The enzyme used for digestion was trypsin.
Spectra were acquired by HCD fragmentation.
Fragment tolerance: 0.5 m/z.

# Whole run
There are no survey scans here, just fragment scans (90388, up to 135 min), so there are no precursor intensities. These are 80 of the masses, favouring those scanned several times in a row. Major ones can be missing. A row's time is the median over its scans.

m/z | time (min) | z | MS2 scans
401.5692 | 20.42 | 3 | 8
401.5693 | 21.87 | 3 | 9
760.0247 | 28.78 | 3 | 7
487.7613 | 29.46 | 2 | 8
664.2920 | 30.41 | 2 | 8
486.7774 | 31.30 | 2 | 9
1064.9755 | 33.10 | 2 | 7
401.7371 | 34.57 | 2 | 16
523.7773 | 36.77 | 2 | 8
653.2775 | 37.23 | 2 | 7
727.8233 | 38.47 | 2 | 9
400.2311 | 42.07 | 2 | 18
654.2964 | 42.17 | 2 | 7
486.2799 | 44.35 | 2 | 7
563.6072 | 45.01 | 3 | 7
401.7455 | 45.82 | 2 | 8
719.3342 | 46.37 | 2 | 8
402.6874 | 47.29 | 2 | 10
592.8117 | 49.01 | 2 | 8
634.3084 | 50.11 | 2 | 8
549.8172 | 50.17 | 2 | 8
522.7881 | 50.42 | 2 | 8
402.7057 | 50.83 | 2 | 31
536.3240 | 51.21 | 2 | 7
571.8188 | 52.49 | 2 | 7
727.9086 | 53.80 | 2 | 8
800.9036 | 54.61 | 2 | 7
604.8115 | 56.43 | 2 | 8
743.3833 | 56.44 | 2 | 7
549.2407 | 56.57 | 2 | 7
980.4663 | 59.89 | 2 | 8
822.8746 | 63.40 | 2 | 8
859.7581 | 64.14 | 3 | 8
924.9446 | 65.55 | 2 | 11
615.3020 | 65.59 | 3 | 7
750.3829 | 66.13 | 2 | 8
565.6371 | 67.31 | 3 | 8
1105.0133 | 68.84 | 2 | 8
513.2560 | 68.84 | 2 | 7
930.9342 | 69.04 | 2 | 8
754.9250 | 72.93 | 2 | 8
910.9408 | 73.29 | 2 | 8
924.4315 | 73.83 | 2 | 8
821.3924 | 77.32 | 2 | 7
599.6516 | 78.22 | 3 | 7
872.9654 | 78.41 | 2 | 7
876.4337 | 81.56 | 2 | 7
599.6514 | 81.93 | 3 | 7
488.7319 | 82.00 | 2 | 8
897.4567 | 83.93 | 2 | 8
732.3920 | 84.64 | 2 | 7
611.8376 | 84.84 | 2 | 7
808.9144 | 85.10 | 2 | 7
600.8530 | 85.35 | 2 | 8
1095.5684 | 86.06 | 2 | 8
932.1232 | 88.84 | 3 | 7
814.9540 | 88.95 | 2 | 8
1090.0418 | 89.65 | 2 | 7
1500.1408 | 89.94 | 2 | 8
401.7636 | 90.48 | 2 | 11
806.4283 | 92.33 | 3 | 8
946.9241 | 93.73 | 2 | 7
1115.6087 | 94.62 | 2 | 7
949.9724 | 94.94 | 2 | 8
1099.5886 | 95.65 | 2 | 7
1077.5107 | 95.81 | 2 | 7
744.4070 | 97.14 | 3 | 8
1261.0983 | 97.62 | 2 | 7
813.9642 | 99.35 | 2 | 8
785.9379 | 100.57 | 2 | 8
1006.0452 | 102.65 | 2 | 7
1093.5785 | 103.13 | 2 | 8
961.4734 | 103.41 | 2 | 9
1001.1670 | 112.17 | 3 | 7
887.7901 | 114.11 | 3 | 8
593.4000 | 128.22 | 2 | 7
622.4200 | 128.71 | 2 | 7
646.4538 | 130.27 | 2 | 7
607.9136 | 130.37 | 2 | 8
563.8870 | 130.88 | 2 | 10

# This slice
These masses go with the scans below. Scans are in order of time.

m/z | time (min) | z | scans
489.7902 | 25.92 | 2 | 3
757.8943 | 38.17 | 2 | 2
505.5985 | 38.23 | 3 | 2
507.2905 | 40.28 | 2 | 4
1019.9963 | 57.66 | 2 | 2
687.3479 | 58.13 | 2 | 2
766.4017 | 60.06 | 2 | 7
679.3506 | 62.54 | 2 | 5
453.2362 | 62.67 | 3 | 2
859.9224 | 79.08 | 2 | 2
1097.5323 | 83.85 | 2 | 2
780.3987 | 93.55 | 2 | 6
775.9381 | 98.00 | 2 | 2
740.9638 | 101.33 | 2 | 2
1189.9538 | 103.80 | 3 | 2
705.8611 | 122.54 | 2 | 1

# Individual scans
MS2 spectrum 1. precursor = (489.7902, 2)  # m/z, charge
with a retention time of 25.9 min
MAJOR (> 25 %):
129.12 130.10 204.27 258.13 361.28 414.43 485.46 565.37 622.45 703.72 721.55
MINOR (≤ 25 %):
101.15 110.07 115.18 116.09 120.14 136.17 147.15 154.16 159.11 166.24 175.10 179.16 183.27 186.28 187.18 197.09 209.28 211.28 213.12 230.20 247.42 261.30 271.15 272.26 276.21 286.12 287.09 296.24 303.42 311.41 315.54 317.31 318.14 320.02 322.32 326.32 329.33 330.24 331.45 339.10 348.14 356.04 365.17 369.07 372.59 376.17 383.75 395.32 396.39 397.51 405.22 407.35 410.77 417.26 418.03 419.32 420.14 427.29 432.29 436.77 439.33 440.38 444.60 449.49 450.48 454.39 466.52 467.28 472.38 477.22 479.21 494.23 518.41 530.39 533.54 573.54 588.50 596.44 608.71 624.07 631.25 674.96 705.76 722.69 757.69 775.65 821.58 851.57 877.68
Peak annotations:
* 110.07 = Imm-H
* 129.12 = y(1)-H2O
* 147.15 = y(1)
* 159.11 = b(2)
* 186.28 = y(2)-H2O
* 187.18 = y(2)-NH3
* 204.27 = y(2)
* 230.20 = a(3)
* 258.13 = b(3)
* 317.31 = y(3)
* 329.33 = a(4)
* 414.43 = y(4)
* 485.46 = y(5)
* 565.37 = b(6)
* 622.45 = y(6)
* 721.55 = y(7)
* 722.69 = y(7) isotope
* 775.65 = b(8)
* 877.68 = y(9)
Sequence: TGVVHAPIGK - 99%

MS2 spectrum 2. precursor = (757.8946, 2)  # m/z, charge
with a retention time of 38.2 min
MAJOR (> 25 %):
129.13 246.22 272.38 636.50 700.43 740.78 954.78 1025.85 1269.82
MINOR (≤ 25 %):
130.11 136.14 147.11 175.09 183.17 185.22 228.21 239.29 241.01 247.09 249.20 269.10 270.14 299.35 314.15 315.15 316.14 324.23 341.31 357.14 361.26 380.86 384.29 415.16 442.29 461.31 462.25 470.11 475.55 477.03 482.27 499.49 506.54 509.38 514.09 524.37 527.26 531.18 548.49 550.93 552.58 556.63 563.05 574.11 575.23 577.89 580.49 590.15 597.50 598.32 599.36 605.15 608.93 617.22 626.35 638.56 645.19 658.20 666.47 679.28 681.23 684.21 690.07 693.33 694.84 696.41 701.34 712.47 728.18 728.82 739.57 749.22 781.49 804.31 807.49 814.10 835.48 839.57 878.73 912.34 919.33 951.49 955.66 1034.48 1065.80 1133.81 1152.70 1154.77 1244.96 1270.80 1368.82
Peak annotations:
* 147.11 = y(1)
* 246.22 = y(2)
* 272.38 = b(2)
* 341.31 = a(3)
* 361.26 = y(3)
* 482.27 = b(4)
* 574.11 = y(10)^2+
* 700.43 = y(12)^2+
* 712.47 = b(6)
* 749.22 = precursor-H2O^2+
* 954.78 = b(8)
* 1154.77 = b(10)
* 1269.82 = b(11)
* 1270.80 = b(11) isotope
* 1368.82 = b(12)
Sequence: DRPLTEQNVTDVK - 99%

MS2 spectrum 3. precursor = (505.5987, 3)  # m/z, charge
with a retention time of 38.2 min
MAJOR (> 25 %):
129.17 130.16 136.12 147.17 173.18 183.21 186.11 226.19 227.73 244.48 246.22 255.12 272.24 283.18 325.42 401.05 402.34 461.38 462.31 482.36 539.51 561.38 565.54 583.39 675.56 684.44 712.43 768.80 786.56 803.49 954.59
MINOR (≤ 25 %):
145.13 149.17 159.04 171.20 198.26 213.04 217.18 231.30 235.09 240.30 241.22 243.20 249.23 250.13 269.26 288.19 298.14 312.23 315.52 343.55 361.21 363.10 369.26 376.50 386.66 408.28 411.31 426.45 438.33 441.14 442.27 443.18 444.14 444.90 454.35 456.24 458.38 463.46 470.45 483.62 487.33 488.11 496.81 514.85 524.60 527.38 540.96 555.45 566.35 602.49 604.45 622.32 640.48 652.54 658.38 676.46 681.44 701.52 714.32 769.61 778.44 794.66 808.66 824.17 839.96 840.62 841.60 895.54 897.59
The same neutral mass as scan 2, at another charge and at about the same time. Recurring here: scan 2's b(2), b(4), b(6), b(8), y(1), y(2) and y(3).
Peak annotations:
* 129.17 = y(1)-H2O
* 147.17 = y(1)
* 246.22 = y(2)
* 255.12 = b(2)-NH3
* 272.24 = b(2)
* 361.21 = y(3)
* 369.26 = b(3)
* 402.34 = y(7)^2+
* 462.31 = y(4)
* 463.46 = y(4) isotope
* 482.36 = b(4)
* 527.38 = b(9)^2+
* 561.38 = y(5)
* 583.39 = b(5)
* 622.32 = y(11)^2+
* 675.56 = y(6)
* 676.46 = y(6) isotope
* 712.43 = b(6)
* 803.49 = y(7)
* 954.59 = b(8)
Sequence: DRPLTEQNVTDVK - 99%

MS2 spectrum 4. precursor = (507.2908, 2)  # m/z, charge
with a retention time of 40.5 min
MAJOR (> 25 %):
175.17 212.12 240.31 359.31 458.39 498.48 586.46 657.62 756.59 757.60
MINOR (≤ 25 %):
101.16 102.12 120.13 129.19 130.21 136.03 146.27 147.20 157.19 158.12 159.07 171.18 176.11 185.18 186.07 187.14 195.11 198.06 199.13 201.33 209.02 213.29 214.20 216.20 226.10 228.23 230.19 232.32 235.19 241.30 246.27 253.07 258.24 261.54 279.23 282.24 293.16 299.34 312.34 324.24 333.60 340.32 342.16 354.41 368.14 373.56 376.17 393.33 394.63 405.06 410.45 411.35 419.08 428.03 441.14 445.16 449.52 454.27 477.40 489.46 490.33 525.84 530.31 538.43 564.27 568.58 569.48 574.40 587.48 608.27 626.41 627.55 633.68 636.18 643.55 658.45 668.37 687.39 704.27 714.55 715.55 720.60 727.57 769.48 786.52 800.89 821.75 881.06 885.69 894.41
Peak annotations:
* 101.16 = a(1)
* 157.19 = y(1)-H2O
* 175.17 = y(1)
* 228.23 = y(2)-H2O
* 230.19 = a(2)
* 246.27 = y(2)
* 258.24 = b(2)
* 340.32 = b(3)-NH3
* 359.31 = y(3)
* 458.39 = y(4)
* 498.48 = precursor-H2O^2+
* 538.43 = b(5)-H2O
* 569.48 = y(5)-NH3
* 586.46 = y(5)
* 587.48 = y(5) isotope
* 657.62 = y(6)
* 658.45 = y(6) isotope
* 756.59 = y(7)
* 757.60 = y(7) isotope
* 885.69 = y(8)
Sequence: QEVAQVLAR - 99%

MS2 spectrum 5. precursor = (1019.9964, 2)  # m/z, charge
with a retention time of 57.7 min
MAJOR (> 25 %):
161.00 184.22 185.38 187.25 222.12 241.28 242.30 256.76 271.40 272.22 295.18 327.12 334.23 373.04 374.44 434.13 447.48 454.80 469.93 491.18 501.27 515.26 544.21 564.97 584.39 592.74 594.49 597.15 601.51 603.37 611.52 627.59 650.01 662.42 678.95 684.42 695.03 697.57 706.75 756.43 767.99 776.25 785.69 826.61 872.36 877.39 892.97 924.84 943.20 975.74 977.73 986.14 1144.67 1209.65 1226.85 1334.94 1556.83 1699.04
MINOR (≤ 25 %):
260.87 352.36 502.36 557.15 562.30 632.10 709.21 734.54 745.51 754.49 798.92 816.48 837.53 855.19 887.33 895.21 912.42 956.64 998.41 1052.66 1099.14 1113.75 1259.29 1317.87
Peak annotations:
* 185.38 = a(2)
* 272.22 = y(2)
* 684.42 = y(6)
* 912.42 = y(8)
* 1052.66 = b(9)-H2O
* 1699.04 = y(15)
Sequence: LVQNMQVQEGEVPAEDPR - 90%

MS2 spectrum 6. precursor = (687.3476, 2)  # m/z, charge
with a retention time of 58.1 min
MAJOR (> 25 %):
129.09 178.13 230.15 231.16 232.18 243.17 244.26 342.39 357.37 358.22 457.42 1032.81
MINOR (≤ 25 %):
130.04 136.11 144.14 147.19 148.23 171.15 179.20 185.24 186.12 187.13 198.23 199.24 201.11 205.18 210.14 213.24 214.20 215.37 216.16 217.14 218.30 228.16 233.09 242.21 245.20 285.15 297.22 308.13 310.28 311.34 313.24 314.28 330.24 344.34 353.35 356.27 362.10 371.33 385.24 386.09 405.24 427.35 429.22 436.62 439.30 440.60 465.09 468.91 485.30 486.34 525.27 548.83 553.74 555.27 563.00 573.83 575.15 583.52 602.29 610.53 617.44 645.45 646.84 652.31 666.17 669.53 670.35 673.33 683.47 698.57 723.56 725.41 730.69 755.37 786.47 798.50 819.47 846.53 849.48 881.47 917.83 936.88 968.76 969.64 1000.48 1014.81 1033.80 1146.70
Peak annotations:
* 129.09 = b(2)
* 136.11 = Imm-Y
* 147.19 = y(1)
* 210.14 = b(3)-H2O
* 228.16 = b(3)
* 310.28 = y(2)
* 342.39 = b(4)
* 439.30 = b(5) or y(3)-H2O
* 457.42 = y(3)
* 673.33 = b(7)-H2O
* 683.47 = y(5)
* 786.47 = b(8)-H2O
* 798.50 = y(6)
* 1032.81 = y(8)
* 1033.80 = y(8) isotope
* 1146.70 = y(9)
Sequence: GAVNPHDLLM[+15.9949]YK - 99%

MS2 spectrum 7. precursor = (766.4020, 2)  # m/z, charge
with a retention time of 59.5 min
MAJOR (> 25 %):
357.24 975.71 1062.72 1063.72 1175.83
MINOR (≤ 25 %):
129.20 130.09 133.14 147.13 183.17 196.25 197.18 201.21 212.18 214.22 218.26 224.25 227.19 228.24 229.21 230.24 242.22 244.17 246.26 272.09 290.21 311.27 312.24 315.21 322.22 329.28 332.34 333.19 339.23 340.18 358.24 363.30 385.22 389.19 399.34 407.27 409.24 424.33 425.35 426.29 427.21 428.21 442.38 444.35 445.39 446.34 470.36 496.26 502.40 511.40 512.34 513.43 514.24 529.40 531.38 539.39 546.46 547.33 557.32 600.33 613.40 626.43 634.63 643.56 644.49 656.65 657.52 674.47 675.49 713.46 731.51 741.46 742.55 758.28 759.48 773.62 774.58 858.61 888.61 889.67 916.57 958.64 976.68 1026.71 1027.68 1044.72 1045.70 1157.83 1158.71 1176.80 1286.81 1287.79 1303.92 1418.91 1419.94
Peak annotations:
* 129.20 = y(1)-H2O
* 147.13 = y(1)
* 218.26 = y(2)
* 229.21 = b(2)
* 315.21 = y(3)-NH3
* 329.28 = a(3)
* 332.34 = y(3)
* 339.23 = b(3)-H2O
* 357.24 = b(3)
* 358.24 = b(3) isotope
* 442.38 = a(4)
* 445.39 = y(4)
* 446.34 = y(4) isotope
* 470.36 = b(4)
* 539.39 = b(5)-H2O
* 546.46 = y(5)
* 547.33 = y(5) isotope
* 557.32 = b(5)
* 626.43 = b(6)-H2O
* 643.56 = y(12)-H2O^2+
* 644.49 = b(6)
* 657.52 = y(6)-NH3
* 674.47 = y(6)
* 675.49 = y(6) isotope
* 741.46 = b(7)-H2O
* 759.48 = b(7)
* 773.62 = y(7)
* 774.58 = y(7) isotope
* 858.61 = b(8)
* 888.61 = y(8)
* 889.67 = y(8) isotope
* 975.71 = y(9)
* 976.68 = y(9) isotope
* 1044.72 = y(10)-H2O
* 1062.72 = y(10)
* 1063.72 = y(10) isotope
* 1157.83 = y(11)-H2O
* 1175.83 = y(11)
* 1176.80 = y(11) isotope
* 1303.92 = y(12)
* 1418.91 = y(13)
* 1419.94 = y(13) isotope
Sequence: IDQLSSDVQTLNAK - 99%

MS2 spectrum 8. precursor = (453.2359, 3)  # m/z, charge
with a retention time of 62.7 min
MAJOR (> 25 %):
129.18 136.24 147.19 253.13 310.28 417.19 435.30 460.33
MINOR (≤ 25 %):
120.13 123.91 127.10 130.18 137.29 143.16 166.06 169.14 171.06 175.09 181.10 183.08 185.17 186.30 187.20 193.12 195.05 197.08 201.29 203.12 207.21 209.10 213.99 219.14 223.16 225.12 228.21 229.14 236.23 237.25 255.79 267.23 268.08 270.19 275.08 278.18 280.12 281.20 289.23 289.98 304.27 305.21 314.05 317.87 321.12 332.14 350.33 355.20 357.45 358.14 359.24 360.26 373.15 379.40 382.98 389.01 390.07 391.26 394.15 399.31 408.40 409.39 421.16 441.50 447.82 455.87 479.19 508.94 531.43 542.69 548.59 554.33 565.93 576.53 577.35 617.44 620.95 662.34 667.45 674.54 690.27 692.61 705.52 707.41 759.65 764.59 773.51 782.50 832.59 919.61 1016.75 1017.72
Relative to scan 6, this peptide measures about 15.99 Da lighter. Recurring here: scan 6's b(2), b(3), y(1) and y(2). Shifted by that mass: that scan's y(5) to 667.45, y(6) to 782.50, y(8) to 1016.75.
Peak annotations:
* 129.18 = b(2)
* 136.24 = Imm-Y
* 147.19 = y(1)
* 228.21 = b(3)
* 310.28 = y(2)
* 460.33 = y(7)^2+
* 508.94 = y(8)^2+
* 554.33 = y(4)
* 565.93 = y(9)^2+
* 667.45 = y(5)
* 782.50 = y(6)
* 919.61 = y(7)
* 1016.75 = y(8)
* 1017.72 = y(8) isotope
Sequence: GAVNPHDLLMYK - 99%

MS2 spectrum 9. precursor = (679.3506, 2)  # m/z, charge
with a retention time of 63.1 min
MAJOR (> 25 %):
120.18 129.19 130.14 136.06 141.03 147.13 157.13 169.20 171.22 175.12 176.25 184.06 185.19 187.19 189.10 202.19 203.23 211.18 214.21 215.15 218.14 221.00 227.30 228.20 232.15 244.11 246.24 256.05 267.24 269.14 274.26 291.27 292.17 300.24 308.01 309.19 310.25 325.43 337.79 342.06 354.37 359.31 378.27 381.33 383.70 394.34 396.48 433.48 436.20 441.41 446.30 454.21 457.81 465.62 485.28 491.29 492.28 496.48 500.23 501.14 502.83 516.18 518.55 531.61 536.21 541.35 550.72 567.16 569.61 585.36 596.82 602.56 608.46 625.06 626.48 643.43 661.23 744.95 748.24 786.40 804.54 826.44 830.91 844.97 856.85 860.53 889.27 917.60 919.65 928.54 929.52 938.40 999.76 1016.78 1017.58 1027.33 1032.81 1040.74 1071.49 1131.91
The same neutral mass as scan 8, in a different charge state and at about the same time. The peaks in common include that scan's b(2), b(3), y(1), y(2), y(7) and y(8).
Peak annotations:
* 129.19 = b(2)
* 136.06 = Imm-Y
* 147.13 = y(1)
* 228.20 = b(3)
* 310.25 = y(2)
* 441.41 = y(3)
* 804.54 = b(8)
* 917.60 = b(9)
* 919.65 = y(7)
* 1016.78 = y(8)
* 1017.58 = y(8) isotope
Sequence: GAVNPHDLLMYK - 99%

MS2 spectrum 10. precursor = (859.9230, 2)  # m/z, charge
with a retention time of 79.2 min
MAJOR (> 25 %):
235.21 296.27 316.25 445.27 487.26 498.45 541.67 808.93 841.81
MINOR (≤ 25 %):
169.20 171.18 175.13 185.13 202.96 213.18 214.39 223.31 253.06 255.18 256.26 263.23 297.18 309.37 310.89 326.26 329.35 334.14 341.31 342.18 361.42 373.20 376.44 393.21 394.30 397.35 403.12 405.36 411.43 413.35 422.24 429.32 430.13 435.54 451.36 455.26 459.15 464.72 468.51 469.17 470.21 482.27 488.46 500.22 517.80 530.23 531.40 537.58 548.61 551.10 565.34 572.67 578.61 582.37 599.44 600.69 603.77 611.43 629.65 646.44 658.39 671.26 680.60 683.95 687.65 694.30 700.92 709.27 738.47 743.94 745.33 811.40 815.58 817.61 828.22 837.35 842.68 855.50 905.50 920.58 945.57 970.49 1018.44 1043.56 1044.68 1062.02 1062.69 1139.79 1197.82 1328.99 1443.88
Peak annotations:
* 175.13 = y(1)
* 235.21 = a(2)
* 263.23 = b(2)
* 316.25 = b(3)-H2O
* 334.14 = b(3)
* 373.20 = b(4)-H2O
* 470.21 = b(5)-H2O
* 498.45 = y(4)
* 611.43 = y(5)
* 658.39 = b(7)
* 945.57 = b(10)
* 1328.99 = y(12)
Sequence: DFAGPVASAEYLPPER - 99%

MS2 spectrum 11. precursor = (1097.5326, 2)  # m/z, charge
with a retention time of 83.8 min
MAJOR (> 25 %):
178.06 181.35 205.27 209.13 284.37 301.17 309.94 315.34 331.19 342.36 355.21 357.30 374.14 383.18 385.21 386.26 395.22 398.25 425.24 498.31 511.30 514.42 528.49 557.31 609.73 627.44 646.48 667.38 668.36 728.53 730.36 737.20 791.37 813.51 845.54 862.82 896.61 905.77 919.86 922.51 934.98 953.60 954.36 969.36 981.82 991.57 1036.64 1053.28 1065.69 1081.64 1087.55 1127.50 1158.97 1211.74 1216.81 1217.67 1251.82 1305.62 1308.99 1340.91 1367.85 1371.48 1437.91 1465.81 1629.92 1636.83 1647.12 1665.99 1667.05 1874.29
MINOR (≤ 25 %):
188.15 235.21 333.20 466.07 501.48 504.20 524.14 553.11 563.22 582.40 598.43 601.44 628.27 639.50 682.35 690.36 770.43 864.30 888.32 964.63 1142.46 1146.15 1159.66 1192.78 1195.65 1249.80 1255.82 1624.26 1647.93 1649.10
Peak annotations:
* 315.34 = b(3)
* 498.31 = y(4)
* 511.30 = b(5)-NH3
* 528.49 = b(5)
* 627.44 = b(6)
* 628.27 = b(6) isotope
* 728.53 = a(7)
* 896.61 = y(8)
* 953.60 = y(9)
* 1081.64 = y(11)
* 1308.99 = y(13)
* 1437.91 = y(14)
* 1665.99 = y(16)
* 1667.05 = y(16) isotope
Sequence: AGWNVVEENIGAGNNAVTSYK selected as M+1 - 99%

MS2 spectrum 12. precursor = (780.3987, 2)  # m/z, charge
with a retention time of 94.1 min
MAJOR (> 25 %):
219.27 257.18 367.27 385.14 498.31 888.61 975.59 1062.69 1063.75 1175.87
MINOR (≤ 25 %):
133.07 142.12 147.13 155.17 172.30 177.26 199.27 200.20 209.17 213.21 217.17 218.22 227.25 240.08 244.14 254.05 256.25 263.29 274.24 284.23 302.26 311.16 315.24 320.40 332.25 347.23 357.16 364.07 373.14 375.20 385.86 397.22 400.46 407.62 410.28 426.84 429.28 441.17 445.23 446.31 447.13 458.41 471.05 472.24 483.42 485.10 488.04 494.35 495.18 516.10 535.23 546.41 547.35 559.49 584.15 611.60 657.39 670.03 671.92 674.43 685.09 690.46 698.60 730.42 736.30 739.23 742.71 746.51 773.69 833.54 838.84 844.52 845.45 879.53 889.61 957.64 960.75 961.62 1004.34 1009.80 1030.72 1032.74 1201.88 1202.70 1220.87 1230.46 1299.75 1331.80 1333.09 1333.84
Relative to scan 7, this peptide measures about 27.99 Da heavier. Recurring here: that scan's y(2), y(3), y(5), y(6), y(8), y(9), y(10) and y(11). Shifted by that mass: that scan's b(2) to 257.18, b(3) to 385.14, b(4) to 498.31.
Peak annotations:
* 142.12 = b(1)
* 147.13 = y(1)
* 218.22 = y(2)
* 257.18 = b(2)
* 315.24 = y(3)-NH3
* 332.25 = y(3)
* 357.16 = a(3)
* 367.27 = b(3)-H2O
* 385.14 = b(3)
* 445.23 = y(4) or y(8)^2+
* 498.31 = b(4)
* 546.41 = y(5)
* 657.39 = y(6)-NH3
* 674.43 = y(6)
* 888.61 = y(8)
* 889.61 = y(8) isotope
* 957.64 = y(9)-H2O
* 975.59 = y(9)
* 1062.69 = y(10)
* 1063.75 = y(10) isotope
* 1175.87 = y(11)
Sequence: [+27.9949]-IDQLSSDVQTLNAK - 85%

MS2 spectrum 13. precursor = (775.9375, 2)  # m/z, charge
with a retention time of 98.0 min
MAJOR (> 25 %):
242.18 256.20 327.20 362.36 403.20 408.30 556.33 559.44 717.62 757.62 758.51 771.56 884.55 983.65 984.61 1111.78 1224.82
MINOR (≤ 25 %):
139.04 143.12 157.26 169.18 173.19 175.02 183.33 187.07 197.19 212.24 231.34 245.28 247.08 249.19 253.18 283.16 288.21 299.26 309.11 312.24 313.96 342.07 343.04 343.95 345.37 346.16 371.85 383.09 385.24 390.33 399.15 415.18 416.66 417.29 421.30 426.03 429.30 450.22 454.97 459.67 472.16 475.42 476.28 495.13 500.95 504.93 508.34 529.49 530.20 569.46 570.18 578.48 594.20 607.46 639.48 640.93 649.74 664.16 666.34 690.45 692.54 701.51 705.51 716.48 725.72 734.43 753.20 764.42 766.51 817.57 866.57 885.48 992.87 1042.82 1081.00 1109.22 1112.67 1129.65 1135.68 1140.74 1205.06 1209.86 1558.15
Peak annotations:
* 157.26 = a(2) or y(1)-H2O
* 256.20 = b(3)
* 299.26 = a(4)
* 327.20 = b(4)
* 559.44 = y(4)
* 771.56 = y(6)
* 866.57 = y(7)-H2O
* 884.55 = y(7)
* 885.48 = y(7) isotope
* 983.65 = y(8)
* 1111.78 = y(9)
* 1112.67 = y(9) isotope
* 1224.82 = y(10)
Sequence: AIAALQVLPDTPWR - 99%

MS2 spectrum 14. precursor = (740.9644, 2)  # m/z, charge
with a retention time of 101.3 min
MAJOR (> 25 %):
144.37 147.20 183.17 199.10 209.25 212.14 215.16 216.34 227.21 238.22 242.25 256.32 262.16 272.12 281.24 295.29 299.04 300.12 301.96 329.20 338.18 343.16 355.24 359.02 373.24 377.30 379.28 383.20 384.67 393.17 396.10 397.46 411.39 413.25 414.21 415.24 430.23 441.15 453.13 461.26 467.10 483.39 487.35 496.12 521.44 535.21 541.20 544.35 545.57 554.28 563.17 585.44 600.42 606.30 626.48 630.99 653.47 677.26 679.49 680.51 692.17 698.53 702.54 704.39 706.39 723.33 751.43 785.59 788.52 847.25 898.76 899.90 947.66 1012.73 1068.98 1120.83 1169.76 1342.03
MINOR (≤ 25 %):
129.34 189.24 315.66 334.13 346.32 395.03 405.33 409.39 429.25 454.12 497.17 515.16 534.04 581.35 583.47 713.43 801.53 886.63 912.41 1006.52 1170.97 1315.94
Peak annotations:
* 199.10 = b(2)
* 413.25 = b(4)
* 487.35 = y(5)
* 535.21 = y(12)^2+
* 583.47 = b(6)
* 585.44 = y(13)^2+
* 600.42 = y(6)
* 713.43 = y(7)
* 898.76 = y(10)
* 899.90 = y(10) isotope
* 1068.98 = y(12)
* 1169.76 = y(13)
Sequence: VVLTGLGAGLIAVAAR - 90%

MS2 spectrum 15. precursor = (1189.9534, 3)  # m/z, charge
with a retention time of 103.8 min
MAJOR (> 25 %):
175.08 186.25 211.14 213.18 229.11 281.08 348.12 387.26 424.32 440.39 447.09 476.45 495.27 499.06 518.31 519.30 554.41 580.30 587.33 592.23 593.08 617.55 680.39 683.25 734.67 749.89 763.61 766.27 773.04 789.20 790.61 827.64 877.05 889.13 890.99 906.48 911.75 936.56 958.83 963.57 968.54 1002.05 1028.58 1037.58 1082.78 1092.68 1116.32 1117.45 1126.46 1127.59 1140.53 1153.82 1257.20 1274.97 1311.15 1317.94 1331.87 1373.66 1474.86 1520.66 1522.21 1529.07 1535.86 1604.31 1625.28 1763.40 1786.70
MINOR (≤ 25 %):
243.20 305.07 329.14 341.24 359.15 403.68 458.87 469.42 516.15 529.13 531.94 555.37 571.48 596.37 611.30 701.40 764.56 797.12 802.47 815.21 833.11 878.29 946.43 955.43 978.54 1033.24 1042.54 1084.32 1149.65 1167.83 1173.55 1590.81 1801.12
Peak annotations: none made
Sequence: none found

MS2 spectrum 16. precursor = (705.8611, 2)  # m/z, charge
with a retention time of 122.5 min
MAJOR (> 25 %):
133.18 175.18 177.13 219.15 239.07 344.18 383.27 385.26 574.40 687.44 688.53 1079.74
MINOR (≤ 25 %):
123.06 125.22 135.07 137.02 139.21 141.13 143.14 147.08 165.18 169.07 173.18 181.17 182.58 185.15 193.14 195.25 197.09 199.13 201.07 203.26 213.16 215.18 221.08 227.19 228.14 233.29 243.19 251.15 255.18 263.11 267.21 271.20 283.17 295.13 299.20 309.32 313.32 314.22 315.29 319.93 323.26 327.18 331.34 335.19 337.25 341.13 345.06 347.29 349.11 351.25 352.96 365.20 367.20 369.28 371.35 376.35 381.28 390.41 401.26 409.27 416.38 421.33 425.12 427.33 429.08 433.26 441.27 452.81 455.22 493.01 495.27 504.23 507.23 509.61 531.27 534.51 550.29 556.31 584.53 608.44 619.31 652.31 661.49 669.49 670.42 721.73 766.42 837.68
Peak annotations:
* 215.18 = a(2)
* 219.15 = y(2)
* 243.19 = b(2)
* 314.22 = b(3)
* 409.27 = b(4)-H2O
* 427.33 = b(4)
* 556.31 = b(5)-H2O
* 574.40 = b(5)
* 1079.74 = b(10)
Sequence: ELALFFGDGELLS - 90%

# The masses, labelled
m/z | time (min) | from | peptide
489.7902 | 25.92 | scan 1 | TGVVHAPIGK
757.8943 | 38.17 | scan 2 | DRPLTEQNVTDVK
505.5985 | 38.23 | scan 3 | DRPLTEQNVTDVK
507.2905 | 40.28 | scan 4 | QEVAQVLAR
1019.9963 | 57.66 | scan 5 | LVQNMQVQEGEVPAEDPR
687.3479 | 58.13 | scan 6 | GAVNPHDLLM[+15.9949]YK
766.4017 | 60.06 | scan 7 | IDQLSSDVQTLNAK
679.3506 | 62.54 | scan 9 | GAVNPHDLLMYK
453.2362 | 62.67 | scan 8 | GAVNPHDLLMYK
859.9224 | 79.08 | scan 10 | DFAGPVASAEYLPPER
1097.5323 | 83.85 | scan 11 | AGWNVVEENIGAGNNAVTSYK selected as M+1
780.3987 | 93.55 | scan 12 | [+27.9949]-IDQLSSDVQTLNAK
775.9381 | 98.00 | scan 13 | AIAALQVLPDTPWR
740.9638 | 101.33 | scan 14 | VVLTGLGAGLIAVAAR
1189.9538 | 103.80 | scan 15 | no label
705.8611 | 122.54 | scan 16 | ELALFFGDGELLS